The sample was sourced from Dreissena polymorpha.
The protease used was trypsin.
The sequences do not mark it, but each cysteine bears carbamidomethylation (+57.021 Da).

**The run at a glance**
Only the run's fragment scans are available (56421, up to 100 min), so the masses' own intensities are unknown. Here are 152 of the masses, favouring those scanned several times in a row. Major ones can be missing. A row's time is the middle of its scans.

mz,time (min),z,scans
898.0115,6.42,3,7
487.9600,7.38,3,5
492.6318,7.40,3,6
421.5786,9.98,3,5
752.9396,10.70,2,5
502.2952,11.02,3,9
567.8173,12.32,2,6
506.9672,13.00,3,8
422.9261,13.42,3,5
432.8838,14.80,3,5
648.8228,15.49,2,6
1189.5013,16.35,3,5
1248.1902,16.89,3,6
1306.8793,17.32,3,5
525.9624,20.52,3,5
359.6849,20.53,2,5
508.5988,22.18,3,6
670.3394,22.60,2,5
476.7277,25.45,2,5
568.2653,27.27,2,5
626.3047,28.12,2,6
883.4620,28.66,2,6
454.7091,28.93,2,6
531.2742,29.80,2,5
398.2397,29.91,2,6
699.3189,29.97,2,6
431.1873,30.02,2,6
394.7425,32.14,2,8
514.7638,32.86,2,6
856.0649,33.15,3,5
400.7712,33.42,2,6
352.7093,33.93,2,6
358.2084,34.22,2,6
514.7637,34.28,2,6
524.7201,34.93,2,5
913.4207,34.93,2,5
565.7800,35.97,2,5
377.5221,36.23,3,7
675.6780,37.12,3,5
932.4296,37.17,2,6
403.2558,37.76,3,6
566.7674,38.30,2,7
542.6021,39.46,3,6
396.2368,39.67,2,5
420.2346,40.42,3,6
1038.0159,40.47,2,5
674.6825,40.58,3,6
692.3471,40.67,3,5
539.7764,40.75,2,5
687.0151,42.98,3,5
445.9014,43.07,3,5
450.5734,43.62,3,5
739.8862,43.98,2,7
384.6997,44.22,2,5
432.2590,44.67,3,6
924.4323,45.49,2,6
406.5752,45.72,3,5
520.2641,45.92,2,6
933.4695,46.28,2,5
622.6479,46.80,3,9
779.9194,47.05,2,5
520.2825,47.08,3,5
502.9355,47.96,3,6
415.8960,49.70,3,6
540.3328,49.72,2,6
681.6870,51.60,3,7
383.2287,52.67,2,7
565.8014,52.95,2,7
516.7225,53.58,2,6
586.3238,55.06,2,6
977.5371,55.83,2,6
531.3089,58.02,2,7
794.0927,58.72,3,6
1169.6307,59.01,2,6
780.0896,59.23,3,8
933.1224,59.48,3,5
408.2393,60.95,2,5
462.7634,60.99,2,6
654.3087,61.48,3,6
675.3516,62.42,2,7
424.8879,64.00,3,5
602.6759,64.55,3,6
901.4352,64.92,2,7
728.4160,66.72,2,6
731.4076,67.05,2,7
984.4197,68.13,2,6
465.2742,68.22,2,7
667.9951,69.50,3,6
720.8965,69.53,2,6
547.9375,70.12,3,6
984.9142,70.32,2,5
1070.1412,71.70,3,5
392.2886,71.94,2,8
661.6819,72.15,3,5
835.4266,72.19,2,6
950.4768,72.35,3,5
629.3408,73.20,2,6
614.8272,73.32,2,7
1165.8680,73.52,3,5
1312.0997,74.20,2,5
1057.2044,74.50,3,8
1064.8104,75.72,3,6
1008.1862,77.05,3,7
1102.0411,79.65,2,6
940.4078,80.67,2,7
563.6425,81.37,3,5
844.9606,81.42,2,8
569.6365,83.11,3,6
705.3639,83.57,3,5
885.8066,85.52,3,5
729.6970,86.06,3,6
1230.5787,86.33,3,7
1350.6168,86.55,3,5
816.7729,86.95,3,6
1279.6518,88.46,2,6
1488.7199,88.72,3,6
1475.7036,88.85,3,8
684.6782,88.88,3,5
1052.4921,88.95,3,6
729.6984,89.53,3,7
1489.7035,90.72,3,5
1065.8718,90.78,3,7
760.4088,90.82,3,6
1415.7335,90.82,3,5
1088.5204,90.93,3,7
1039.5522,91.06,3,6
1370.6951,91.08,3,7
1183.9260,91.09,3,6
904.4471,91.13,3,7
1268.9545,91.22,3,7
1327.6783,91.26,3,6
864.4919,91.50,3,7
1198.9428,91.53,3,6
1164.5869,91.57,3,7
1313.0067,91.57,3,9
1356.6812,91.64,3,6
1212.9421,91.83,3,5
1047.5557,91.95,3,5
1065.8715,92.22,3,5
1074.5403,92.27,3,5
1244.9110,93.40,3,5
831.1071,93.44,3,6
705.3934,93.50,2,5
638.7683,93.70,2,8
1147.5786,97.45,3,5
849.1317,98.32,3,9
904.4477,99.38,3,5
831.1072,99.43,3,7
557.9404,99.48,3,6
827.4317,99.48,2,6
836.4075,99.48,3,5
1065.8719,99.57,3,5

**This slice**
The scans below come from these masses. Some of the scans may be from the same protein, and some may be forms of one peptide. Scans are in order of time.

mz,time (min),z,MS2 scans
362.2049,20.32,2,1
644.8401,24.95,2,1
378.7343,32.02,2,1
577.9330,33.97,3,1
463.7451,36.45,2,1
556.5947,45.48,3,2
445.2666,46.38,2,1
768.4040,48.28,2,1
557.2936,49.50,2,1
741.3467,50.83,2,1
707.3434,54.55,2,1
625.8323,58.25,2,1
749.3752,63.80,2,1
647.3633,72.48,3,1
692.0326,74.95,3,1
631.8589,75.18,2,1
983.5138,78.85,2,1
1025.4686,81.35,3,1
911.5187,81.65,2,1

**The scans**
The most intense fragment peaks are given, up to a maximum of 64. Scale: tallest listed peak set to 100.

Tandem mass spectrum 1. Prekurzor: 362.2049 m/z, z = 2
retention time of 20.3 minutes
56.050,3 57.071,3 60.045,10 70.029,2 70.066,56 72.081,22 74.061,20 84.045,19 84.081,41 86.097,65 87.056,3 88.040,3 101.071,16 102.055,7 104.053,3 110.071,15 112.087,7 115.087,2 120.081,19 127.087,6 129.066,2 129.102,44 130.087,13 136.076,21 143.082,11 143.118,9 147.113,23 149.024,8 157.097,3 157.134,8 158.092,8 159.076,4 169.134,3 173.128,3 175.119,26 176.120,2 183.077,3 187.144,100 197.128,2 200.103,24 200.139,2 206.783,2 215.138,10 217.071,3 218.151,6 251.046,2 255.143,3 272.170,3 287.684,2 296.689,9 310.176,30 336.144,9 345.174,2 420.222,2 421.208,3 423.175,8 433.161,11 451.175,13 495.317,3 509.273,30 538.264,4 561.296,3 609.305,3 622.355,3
Peak identities:
147.113,y1 +K
218.151,y2 +A
509.273,y5 +FGS
255.143,y5(2+)
622.355,y6 +L
215.138,b2 +TL
129.102,y1-H2O
130.087,y1-NH3
200.139,y2-H2O
345.174,y4-NH3
197.128,b2-H2O
74.061,a1
187.144,a2
60.045,immonium S
84.081,immonium K-NH3
86.097,immonium L/I
120.081,immonium F
Likeliest peptide: TLFGSAK, tentative

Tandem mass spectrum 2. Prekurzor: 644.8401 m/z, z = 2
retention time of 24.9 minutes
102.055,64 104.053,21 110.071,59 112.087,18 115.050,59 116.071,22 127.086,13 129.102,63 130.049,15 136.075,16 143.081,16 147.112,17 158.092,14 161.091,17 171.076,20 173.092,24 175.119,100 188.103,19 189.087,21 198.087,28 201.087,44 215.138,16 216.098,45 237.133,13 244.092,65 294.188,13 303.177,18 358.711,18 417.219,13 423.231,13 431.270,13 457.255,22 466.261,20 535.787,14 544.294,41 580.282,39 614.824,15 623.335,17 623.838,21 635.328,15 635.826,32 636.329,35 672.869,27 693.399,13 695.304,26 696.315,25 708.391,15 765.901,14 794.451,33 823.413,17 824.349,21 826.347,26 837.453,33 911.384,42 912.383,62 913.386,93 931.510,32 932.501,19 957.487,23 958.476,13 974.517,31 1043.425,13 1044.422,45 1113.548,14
Peak identities: none made
Likeliest peptide: unassigned

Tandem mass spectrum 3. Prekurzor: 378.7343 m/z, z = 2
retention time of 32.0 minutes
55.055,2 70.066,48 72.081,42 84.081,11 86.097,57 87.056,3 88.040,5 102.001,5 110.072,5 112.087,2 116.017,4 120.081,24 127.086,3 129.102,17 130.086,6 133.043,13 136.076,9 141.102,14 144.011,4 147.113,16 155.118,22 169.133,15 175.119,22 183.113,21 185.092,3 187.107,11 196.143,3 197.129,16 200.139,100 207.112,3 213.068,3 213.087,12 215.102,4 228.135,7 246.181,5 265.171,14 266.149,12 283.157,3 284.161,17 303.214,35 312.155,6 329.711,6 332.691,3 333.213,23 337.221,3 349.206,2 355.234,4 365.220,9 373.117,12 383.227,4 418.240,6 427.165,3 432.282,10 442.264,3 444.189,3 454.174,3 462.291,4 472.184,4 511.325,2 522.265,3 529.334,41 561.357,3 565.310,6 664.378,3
Peak identities:
147.113,y1 +K
246.181,y2 +V
333.213,y3 +S
432.282,y4 +V
529.334,y5 +P
265.171,y5(2+)
228.135,b2 +NI
129.102,y1-H2O
130.086,y1-NH3
511.325,y5-H2O
87.056,a1
200.139,a2
169.133,internal PV-CO
187.107,internal VS
197.129,internal PV
266.149,internal PVS-H2O
284.161,internal PVS
383.227,internal PVSV
70.066,immonium P
72.081,immonium V
84.081,immonium K-NH3
86.097,immonium L/I
Likeliest peptide: NIPVSVK, fairly confident
Further peaks fit a co-eluting peptide: CPDVVFDKR, charge 3, m/z 379.19; its peaks: y1 175.119, y2 303.214, b3 373.117, y3 418.240, b4 472.184, y4 565.310, y5 664.378

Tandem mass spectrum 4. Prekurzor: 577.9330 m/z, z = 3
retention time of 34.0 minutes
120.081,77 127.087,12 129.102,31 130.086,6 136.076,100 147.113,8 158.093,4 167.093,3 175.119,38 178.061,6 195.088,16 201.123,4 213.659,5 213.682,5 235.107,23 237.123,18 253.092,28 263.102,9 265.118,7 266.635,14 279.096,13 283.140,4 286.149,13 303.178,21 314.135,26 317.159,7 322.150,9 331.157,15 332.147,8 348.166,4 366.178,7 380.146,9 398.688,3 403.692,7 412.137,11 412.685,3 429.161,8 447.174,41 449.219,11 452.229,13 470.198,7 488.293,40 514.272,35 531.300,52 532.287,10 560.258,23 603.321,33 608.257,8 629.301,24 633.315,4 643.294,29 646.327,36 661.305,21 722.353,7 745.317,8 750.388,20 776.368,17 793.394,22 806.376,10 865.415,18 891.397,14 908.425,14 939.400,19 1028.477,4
Peak identities:
175.119,y1 +R
303.178,y2 +Q
531.300,y4 +GK[Carbamyl]
646.327,y5 +D
793.394,y6 +F
908.425,y7 +D
195.088,b2 +GH
332.147,b3 +H
447.174,b4 +D
560.258,b5 +I
661.305,b6 +T
331.157,b6(2+)
412.685,b7(2+) +Y
939.400,b8 +D
470.198,b8(2+)
158.093,y1-NH3
286.149,y2-NH3
514.272,y4-NH3
629.301,y5-NH3
776.368,y6-NH3
891.397,y7-NH3
314.135,b3-H2O
429.161,b4-H2O
643.294,b6-H2O
322.150,b6-H2O(2+)
167.093,a2
633.315,a6
235.107,internal DF-CO
237.123,internal TY-CO
253.092,internal HD
263.102,internal DF
265.118,internal TY
279.096,internal YD
366.178,internal HDI
380.146,internal TYD
120.081,immonium F
136.076,immonium Y
Likeliest peptide: GHHDITYDFDGK[Carbamyl]QR, fairly confident

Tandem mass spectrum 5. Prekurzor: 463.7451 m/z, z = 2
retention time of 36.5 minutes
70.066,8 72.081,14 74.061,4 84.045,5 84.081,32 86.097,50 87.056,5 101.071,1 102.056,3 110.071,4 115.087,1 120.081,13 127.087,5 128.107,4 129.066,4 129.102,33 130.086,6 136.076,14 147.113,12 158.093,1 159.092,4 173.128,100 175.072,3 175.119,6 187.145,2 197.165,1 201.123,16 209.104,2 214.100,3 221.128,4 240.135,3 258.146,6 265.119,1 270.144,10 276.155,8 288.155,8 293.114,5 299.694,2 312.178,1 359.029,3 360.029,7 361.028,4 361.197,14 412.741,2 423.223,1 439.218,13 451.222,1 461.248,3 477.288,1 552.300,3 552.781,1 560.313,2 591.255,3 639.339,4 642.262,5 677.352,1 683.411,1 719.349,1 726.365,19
Peak identities:
147.113,y1 +K
276.155,y2 +E
439.218,y3 +Y
552.300,y4 +I
639.339,y5 +S
726.365,y6 +S
201.123,b2 +SL
288.155,b3 +S
129.102,y1-H2O
130.086,y1-NH3
258.146,y2-H2O
270.144,b3-H2O
173.128,a2
175.072,internal SS
265.119,internal YE-CO
293.114,internal YE
84.045,immonium E-H2O
84.081,immonium K-NH3
86.097,immonium L/I
102.056,immonium E
136.076,immonium Y
Likeliest peptide: SLSSIYEK, confident

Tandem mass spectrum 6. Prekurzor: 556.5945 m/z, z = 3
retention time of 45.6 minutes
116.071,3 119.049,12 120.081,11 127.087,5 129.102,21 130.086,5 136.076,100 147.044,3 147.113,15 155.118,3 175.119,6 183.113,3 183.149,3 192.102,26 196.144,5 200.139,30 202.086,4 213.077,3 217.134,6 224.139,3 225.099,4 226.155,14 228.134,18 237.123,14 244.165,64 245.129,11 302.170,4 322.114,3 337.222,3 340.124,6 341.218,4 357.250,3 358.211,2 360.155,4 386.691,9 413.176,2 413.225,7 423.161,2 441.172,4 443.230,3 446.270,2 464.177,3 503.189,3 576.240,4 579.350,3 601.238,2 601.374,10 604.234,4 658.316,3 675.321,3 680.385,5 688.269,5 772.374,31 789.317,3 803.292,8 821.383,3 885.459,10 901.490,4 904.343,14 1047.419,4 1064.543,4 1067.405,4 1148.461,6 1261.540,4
Peak identities:
147.113,y1 +K
244.165,y2 +P
357.250,y3 +I
601.374,y5 +PF
1064.543,y9
604.234,b5
1067.405,b9
129.102,y1-H2O
130.086,y1-NH3
226.155,y2-H2O
237.123,a2
576.240,a5
217.134,internal PF-CO
225.099,internal SH
245.129,internal PF
322.114,internal DSH-H2O
340.124,internal DSH
358.211,internal PFI
360.155,internal DPF
441.172,internal TDSH
464.177,internal YGQD
503.189,internal DSHY
120.081,immonium F
136.076,immonium Y
Likeliest peptide: YTDSHYGQDPFIPK, fairly confident

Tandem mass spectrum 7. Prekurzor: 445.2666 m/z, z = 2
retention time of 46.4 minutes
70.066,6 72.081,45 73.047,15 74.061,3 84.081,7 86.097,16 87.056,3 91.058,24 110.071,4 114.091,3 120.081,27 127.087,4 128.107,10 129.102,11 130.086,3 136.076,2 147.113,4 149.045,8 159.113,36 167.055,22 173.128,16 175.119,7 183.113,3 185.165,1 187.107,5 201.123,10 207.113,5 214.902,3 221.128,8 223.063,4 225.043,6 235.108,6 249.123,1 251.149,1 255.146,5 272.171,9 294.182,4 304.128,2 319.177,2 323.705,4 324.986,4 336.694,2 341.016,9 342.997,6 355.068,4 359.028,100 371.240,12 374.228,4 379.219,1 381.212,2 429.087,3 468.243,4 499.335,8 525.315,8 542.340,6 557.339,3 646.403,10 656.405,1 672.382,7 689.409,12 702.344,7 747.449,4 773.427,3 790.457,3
Peak identities:
175.119,y1 +R
272.171,y2 +P
371.240,y3 +V
542.340,y4 +K[Carbamyl]
689.409,y5 +F
790.457,y6 +T
201.123,b2 +VT
255.146,y2-NH3
525.315,y4-NH3
672.382,y5-NH3
336.694,y5-NH3(2+)
773.427,y6-NH3
183.113,b2-H2O
173.128,a2
70.066,immonium P
72.081,immonium V
74.061,immonium T
120.081,immonium F
Likeliest peptide: VTFK[Carbamyl]VPR, fairly confident

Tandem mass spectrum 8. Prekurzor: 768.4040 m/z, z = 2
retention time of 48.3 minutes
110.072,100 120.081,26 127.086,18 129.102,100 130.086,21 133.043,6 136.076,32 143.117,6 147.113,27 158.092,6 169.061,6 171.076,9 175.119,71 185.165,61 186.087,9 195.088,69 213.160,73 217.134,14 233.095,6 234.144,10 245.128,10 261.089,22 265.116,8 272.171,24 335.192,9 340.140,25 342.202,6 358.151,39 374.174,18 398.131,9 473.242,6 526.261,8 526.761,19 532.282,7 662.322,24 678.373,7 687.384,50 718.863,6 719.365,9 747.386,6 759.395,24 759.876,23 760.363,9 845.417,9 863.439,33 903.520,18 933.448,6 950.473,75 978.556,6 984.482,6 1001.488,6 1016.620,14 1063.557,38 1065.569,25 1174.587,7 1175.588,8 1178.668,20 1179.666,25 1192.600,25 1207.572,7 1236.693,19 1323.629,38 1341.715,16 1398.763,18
Peak identities:
175.119,y1 +R
863.439,y7
950.473,y8 +S
1063.557,y9 +L
532.282,y9(2+)
1192.600,y10 +E
1323.629,y11 +M
662.322,y11(2+)
718.863,y12(2+) +L
213.160,b2 +VL
473.242,b4 +ME
158.092,y1-NH3
933.448,y8-NH3
1174.587,y10-H2O
185.165,a2
759.395,prec-H2O(2+)
374.174,internal LME
133.043,immonium C(cam)
719.365,y12(2+) iso1
1175.588,y10-H2O iso1
Likeliest peptide: VLMELSGCTLKER, fairly confident

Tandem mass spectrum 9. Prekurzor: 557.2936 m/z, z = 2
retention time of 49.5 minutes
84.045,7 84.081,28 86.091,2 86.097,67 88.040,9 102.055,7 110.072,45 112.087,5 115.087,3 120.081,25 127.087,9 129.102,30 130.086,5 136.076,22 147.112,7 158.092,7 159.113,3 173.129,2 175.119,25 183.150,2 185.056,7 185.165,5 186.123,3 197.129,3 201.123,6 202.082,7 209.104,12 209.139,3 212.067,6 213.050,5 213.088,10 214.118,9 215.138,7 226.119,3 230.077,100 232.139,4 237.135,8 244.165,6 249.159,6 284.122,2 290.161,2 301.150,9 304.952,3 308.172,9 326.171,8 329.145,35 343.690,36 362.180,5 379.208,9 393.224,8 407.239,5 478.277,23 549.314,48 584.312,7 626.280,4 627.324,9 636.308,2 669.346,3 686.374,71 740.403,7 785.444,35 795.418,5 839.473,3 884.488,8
Peak identities:
175.119,y1 +R
232.139,y2 +G
379.208,y3 +F
478.277,y4 +V
549.314,y5 +A
686.374,y6 +H
343.690,y6(2+)
785.444,y7 +V
393.224,y7(2+)
230.077,b2 +DN
329.145,b3 +V
636.308,b6 +VHA
158.092,y1-NH3
362.180,y3-NH3
669.346,y6-NH3
212.067,b2-H2O
213.050,b2-NH3
88.040,a1
202.082,a2
301.150,a3
186.123,internal NV-CO
209.104,internal HA
209.139,internal VH-CO
214.118,internal NV
237.135,internal VH
308.172,internal VHA
407.239,internal VVHA
110.072,immonium H
112.087,immonium R-NH3
120.081,immonium F
Likeliest peptide: DNVVHAVFGR, confident

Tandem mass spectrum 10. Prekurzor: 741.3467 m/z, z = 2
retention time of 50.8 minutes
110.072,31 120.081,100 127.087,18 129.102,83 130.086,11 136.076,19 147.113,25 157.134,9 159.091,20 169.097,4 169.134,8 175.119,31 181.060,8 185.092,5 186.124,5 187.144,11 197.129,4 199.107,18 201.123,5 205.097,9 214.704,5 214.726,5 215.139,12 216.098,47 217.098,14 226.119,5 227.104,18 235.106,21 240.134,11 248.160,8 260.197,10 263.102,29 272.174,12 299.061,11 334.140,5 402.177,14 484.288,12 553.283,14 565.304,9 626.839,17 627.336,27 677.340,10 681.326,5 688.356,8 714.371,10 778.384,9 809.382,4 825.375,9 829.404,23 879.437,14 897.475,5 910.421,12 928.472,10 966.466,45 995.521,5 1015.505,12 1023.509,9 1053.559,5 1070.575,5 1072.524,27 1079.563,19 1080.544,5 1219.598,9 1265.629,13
Peak identities:
147.113,y1 +K
248.160,y2 +T
484.288,y4 +HV
714.371,y6 +TE
829.404,y7 +D
928.472,y8 +V
1015.505,y9 +S
1072.524,y10 +G
1219.598,y11 +F
263.102,b2 +FD
129.102,y1-H2O
130.086,y1-NH3
235.106,a2
110.072,immonium H
120.081,immonium F
Likeliest peptide: FDFGSVDTEHVTK, confident

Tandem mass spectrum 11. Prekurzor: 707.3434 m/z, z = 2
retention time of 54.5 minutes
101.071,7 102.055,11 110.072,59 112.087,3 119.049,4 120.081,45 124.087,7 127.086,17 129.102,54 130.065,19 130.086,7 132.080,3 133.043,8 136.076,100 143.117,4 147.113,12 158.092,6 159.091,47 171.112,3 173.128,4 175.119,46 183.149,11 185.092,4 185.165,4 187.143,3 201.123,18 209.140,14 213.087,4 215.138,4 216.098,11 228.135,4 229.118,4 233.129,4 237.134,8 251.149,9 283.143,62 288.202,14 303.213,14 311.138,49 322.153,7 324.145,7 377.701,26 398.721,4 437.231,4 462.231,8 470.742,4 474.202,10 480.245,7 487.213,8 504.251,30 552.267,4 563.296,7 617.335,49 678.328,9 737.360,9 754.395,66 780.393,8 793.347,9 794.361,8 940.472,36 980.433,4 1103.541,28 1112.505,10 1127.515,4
Peak identities:
175.119,y1 +R
504.251,y4 +TNN
617.335,y5 +L
754.395,y6 +H
377.701,y6(2+)
940.472,y7 +W
470.742,y7(2+)
1103.541,y8 +Y
552.267,y8(2+)
311.138,b2 +YF
474.202,b3 +Y
158.092,y1-NH3
737.360,y6-NH3
462.231,y7-NH3(2+)
283.143,a2
187.143,internal LT-CO
215.138,internal LT
216.098,internal TN
251.149,internal HL
324.145,internal WH
437.231,internal WHL
110.072,immonium H
112.087,immonium R-NH3
120.081,immonium F
136.076,immonium Y
159.091,immonium W
Likeliest peptide: YFYWHLTNNR, fairly confident

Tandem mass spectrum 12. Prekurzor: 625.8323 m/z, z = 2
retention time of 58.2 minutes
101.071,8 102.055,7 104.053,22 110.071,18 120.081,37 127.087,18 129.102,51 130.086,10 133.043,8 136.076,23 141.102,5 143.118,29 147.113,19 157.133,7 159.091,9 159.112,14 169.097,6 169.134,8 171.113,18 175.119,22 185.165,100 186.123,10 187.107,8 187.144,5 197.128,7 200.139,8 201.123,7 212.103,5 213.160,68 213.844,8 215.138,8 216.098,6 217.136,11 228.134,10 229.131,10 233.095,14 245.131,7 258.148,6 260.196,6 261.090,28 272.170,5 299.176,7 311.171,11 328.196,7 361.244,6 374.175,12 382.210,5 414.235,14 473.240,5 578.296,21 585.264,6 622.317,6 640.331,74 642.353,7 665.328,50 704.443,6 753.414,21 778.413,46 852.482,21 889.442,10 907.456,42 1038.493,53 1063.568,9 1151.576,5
Relative to scan 8, the neutral mass is about 285.14 Da lighter. Recurring here: that scan's b2 and b4. Moved by the same mass: that scan's y7 to 578.296 (y5 here), y8 to 665.328 (y6 here), y9 to 778.413 (y7 here), y10 to 907.456 (y8 here), y11 to 1038.493 (y9 here).
Peak identities:
147.113,y1 +K
260.196,y2 +L
361.244,y3 +T
578.296,y5 +GC
665.328,y6 +S
778.413,y7 +L
907.456,y8 +E
1038.493,y9 +M
1151.576,y10 +L
213.160,b2 +VL
473.240,b4 +ME
129.102,y1-H2O
130.086,y1-NH3
889.442,y8-H2O
185.165,a2
187.144,internal TL-CO
197.128,internal TL-H2O
201.123,internal LS
215.138,internal TL
217.136,internal LM-CO
233.095,internal ME-CO
245.131,internal LM
261.090,internal ME
374.175,internal LME
102.055,immonium E
104.053,immonium M
133.043,immonium C(cam)
Likeliest peptide: VLMELSGCTLK, fairly confident

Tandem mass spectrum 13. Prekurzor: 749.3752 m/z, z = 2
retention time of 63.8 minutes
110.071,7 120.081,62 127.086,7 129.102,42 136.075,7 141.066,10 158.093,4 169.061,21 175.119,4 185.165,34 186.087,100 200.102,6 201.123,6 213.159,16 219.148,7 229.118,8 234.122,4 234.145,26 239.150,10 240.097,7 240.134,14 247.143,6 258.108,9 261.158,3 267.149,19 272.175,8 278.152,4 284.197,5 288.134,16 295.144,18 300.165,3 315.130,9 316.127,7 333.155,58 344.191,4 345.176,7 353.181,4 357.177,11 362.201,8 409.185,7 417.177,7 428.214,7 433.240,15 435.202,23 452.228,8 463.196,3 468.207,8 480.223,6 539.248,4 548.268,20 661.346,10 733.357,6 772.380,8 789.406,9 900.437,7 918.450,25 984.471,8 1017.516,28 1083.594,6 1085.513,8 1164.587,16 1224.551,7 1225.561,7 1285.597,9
Peak identities:
234.145,y2 +KS
362.201,y3 +Q
433.240,y4 +A
548.268,y5 +D
661.346,y6 +I
789.406,y7 +Q
918.450,y8 +E
1017.516,y9 +V
1164.587,y10 +F
186.087,b2 +AN
333.155,b3 +F
480.223,b4 +F
344.191,y3-H2O
345.176,y3-NH3
772.380,y7-NH3
900.437,y8-H2O
169.061,b2-NH3
316.127,b3-NH3
463.196,b4-NH3
158.093,a2
452.228,a4
200.102,internal AQ
201.123,internal VE-CO
219.148,internal FV-CO
229.118,internal VE
240.097,internal EQ-H2O
247.143,internal FV
258.108,internal EQ
267.149,internal FF-CO
295.144,internal FF
315.130,internal DAQ
357.177,internal VEQ
409.185,internal NFF
428.214,internal QIDA
120.081,immonium F
Likeliest peptide: ANFFVEQIDAQKS isolated at M+1, fairly confident

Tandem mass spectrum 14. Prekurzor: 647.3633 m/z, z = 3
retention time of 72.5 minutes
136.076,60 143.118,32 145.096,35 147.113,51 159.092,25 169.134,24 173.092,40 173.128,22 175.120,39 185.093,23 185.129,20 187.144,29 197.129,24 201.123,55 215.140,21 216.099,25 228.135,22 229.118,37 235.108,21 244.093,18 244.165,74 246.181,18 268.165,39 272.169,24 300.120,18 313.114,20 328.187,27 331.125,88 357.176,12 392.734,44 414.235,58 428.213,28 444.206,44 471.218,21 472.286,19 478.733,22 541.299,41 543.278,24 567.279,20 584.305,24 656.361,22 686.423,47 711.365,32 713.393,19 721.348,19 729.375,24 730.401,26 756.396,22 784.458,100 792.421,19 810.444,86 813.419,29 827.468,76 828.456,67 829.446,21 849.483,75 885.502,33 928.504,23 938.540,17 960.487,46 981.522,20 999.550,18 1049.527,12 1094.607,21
Peak identities:
147.113,y1 +K
244.165,y2 +P
730.401,y6
827.468,y7 +P
414.235,y7(2+)
928.504,y8 +T
999.550,y9 +A
173.092,b2 +AT
729.375,b7
828.456,b8 +V
792.421,b15(2+)
713.393,y6-NH3
981.522,y9-H2O
1094.607,y10-H2O
268.165,b3-H2O
711.365,b7-H2O
810.444,b8-H2O
145.096,a2
300.120,internal PSD
313.114,internal SQD-H2O
328.187,internal DLV
331.125,internal SQD
357.176,internal QDL
444.206,internal ISQD
471.218,internal PSDK[Carbamyl]
584.305,internal PSDK[Carbamyl]L
Likeliest peptide: ATISQDLVLATPSDK[Carbamyl]LPK, fairly confident

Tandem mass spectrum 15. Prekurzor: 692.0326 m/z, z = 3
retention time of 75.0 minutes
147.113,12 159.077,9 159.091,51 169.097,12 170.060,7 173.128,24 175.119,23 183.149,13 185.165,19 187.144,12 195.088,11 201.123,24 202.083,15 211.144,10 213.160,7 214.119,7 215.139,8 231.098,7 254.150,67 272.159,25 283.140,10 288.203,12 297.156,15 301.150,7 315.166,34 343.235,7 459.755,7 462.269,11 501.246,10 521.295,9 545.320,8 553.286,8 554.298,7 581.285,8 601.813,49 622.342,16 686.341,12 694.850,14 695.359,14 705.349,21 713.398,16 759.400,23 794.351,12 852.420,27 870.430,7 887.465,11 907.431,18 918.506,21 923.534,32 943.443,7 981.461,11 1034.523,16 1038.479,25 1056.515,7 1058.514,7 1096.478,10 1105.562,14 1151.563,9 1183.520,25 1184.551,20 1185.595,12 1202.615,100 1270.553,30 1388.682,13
Peak identities:
147.113,y1 +K
713.398,y7
923.534,y9 +PL
462.269,y9(2+)
887.465,y16(2+)
301.150,b3 +KGD
794.351,b7
907.431,b8 +L
1038.479,b9 +M
1151.563,b10 +L
169.097,b2-NH3
283.140,b3-H2O
Likeliest peptide: KGDFNTMLMLPLGTALSHK, fairly confident
Further peaks fit a co-eluting peptide: ASLVNSLWPAFQHTSSSLK, charge 3, m/z 691.70; its peaks: b2 159.077, b3 272.159, y5 521.295, y6 622.342, y7 759.400, y9 1034.523, y10 1105.562, y11 1202.615

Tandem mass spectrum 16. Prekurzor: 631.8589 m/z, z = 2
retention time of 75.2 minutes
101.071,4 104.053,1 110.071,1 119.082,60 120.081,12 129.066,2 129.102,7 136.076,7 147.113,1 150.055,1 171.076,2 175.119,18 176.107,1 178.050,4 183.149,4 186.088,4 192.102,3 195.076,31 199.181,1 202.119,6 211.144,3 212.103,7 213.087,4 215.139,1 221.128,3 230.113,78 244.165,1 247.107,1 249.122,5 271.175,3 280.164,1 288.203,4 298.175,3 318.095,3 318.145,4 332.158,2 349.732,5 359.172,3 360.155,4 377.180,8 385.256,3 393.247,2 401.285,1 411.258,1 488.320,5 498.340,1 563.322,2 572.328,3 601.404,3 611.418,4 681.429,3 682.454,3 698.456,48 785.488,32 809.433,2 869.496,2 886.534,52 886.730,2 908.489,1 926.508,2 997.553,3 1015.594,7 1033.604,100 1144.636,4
Peak identities:
175.119,y1 +R
288.203,y2 +I
401.285,y3 +L
488.320,y4 +S
601.404,y5 +L
698.456,y6 +P
349.732,y6(2+)
785.488,y7 +S
393.247,y7(2+)
886.534,y8 +T
1033.604,y9 +F
230.113,b2 +TQ
377.180,b3 +F
271.175,y2-NH3
681.429,y6-NH3
1015.594,y9-H2O
1144.636,y10-NH3
572.328,y10-H2O(2+)
212.103,b2-H2O
213.087,b2-NH3
359.172,b3-H2O
360.155,b3-NH3
202.119,a2
183.149,internal PL-CO
211.144,internal PL
221.128,internal FT-CO
249.122,internal FT
280.164,internal SPL-H2O
298.175,internal SPL
411.258,internal PLSL
101.071,immonium Q
120.081,immonium F
Likeliest peptide: TQFTSPLSLIR, confident

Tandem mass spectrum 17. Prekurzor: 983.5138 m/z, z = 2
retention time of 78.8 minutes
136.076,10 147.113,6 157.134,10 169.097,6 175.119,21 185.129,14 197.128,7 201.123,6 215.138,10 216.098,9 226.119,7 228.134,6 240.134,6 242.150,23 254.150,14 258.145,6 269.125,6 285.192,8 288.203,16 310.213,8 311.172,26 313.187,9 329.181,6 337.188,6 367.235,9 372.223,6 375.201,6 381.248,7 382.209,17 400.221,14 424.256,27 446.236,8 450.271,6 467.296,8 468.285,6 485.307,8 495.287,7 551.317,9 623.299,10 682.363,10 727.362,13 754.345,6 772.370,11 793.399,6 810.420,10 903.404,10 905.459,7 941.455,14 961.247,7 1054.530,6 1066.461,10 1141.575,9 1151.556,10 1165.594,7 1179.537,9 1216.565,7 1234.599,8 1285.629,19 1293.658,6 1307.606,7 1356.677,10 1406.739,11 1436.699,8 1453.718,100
Peak identities:
147.113,y1 +K
551.317,y4 +YLQ
682.363,y5 +M
810.420,y6 +Q
941.455,y7 +M
1054.530,y8 +L
1141.575,y9 +S
1285.629,y11 +GS
1356.677,y12 +A
1453.718,y13 +P
727.362,y13(2+)
185.129,b2 +AL
242.150,b3 +G
313.187,b4 +A
400.221,b5 +S
258.145,y2-NH3
793.399,y6-NH3
1436.699,y13-NH3
382.209,b5-H2O
495.287,b6-H2O
157.134,a2
285.192,a4
372.223,a5
169.097,internal PA
201.123,internal SL
216.098,internal GAS
226.119,internal PAG
329.181,internal LGAS
136.076,immonium Y
Likeliest peptide: ALGASLPAGSSLMQMYLQK, confident

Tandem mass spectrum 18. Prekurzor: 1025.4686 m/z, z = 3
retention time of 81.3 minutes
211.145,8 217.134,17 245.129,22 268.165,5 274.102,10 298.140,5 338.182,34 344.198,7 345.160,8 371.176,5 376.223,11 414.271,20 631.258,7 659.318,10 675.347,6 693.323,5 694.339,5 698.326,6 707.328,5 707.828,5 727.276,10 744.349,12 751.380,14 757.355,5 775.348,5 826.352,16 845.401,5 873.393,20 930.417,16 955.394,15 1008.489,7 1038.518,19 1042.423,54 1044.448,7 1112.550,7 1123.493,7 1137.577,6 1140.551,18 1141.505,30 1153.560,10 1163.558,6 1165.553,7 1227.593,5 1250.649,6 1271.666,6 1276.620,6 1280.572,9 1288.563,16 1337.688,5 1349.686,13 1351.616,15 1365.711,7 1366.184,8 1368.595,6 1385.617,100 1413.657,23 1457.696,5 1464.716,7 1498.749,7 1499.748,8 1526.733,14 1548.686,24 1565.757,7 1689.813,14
Peak identities:
338.182,y2 +YR
727.276,y5 +NCD
826.352,y6 +V
955.394,y7 +E
1042.423,y8 +S
1141.505,y9 +V
1288.563,y10 +F
1385.617,y11 +P
1548.686,y12 +Y
631.258,b6
744.349,b7 +L
873.393,b8 +E
930.417,b9 +G
1140.551,b11 +PI
1227.593,b12 +S
1413.657,b14 +EG
707.328,b14(2+)
1526.733,b15 +I
1689.813,b16 +Y
845.401,b16(2+)
1123.493,y9-H2O
1368.595,y11-NH3
698.326,b14-H2O(2+)
1165.553,b22-H2O(2+)
1112.550,a11
211.145,internal PI
217.134,internal PF-CO
245.129,internal PF
268.165,internal GPI
274.102,internal SEG
344.198,internal PFV
707.828,b14(2+) iso1
Likeliest peptide: TMHGGFLEGPISEGIYPFVSEVNCDYR, confident

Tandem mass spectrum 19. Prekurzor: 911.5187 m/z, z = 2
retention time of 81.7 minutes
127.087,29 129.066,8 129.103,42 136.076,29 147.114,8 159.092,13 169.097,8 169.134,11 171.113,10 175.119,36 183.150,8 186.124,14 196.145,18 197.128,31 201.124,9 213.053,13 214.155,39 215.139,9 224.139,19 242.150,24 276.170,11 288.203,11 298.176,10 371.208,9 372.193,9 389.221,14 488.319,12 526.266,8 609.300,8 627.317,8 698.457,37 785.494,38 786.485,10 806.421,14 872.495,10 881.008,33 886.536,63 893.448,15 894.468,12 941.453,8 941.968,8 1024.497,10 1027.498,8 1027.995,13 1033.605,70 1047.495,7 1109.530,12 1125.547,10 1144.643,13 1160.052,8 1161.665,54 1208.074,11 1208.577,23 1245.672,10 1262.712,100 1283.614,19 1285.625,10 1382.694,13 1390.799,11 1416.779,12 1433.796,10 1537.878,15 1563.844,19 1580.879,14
Against scan 16, the neutral mass is about 559.32 Da heavier. Shared peaks include that scan's y1, y2, y4, y6, y7, y8 and y9.
Peak identities:
175.119,y1 +R
288.203,y2 +I
488.319,y4 +SL
698.457,y6 +PL
785.494,y7 +S
886.536,y8 +T
1033.605,y9 +F
1161.665,y10 +Q
1262.712,y11 +T
1580.879,y13 +FK[Carbamyl]
242.150,b2 +QI
389.221,b3 +F
1144.643,y10-NH3
1416.779,y12-NH3
1563.844,y13-NH3
224.139,b2-H2O
371.208,b3-H2O
372.193,b3-NH3
214.155,a2
201.124,internal LS
298.176,internal SPL
Likeliest peptide: QIFK[Carbamyl]TQFTSPLSLIR, fairly confident

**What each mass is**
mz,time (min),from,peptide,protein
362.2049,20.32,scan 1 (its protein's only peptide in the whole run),TLFGSAK (uncertain),"Uncharacterized protein (A0A9D4D9S9), if the peptide is right (rests on one peptide)"
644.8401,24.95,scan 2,unknown,-
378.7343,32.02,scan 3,NIPVSVK,Vitellogenin domain-containing protein (A0A9D4BFA6)
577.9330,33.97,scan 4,GHHDITYDFDGK[Carbamyl]QR,Vitellogenin domain-containing protein (A0A9D4BFA6)
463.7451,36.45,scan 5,SLSSIYEK,Vitellogenin domain-containing protein (A0A9D4BFA6)
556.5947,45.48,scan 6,YTDSHYGQDPFIPK,Vitellogenin domain-containing protein (A0A9D4BFA6)
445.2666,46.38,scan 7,VTFK[Carbamyl]VPR,Vitellogenin domain-containing protein (A0A9D4BFA6)
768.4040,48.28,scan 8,VLMELSGCTLKER,Vitellogenin domain-containing protein (A0A9D4BFA6)
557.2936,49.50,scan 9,DNVVHAVFGR,Vitellogenin domain-containing protein (A0A9D4BFA6)
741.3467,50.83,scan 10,FDFGSVDTEHVTK,Vitellogenin domain-containing protein (A0A9D4BFA6)
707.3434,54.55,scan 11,YFYWHLTNNR,Vitellogenin domain-containing protein (A0A9D4BFA6)
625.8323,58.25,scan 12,VLMELSGCTLK,Vitellogenin domain-containing protein (A0A9D4BFA6)
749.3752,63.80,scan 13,ANFFVEQIDAQKS isolated at M+1,EF-hand domain-containing protein (A0A9D4GTP7)
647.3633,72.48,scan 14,ATISQDLVLATPSDK[Carbamyl]LPK,Vitellogenin domain-containing protein (A0A9D4BFA6)
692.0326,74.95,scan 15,KGDFNTMLMLPLGTALSHK,Vitellogenin domain-containing protein (A0A9D4BFA6)
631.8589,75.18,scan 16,TQFTSPLSLIR,Vitellogenin domain-containing protein (A0A9D4BFA6)
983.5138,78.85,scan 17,ALGASLPAGSSLMQMYLQK,Vitellogenin domain-containing protein (A0A9D4BFA6)
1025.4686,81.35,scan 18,TMHGGFLEGPISEGIYPFVSEVNCDYR,Vitellogenin domain-containing protein (A0A9D4BFA6)
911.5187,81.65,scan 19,QIFK[Carbamyl]TQFTSPLSLIR,Vitellogenin domain-containing protein (A0A9D4BFA6)

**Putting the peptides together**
- Scans 3, 4, 5, 6, 7, 8, 9, 10, 11, 12, 14, 15, 16, 17, 18 and 19: 16 peptides of Vitellogenin domain-containing protein (DPMN_192633, A0A9D4BFA6). These scans cover residues 79-85, 89-101, 216-257, 291-308, 323-335, 452-470, 529-542, 551-557, 834-852, 1117-1126, 1299-1312, 1379-1386 and 1489-1498 of its 1555 residues.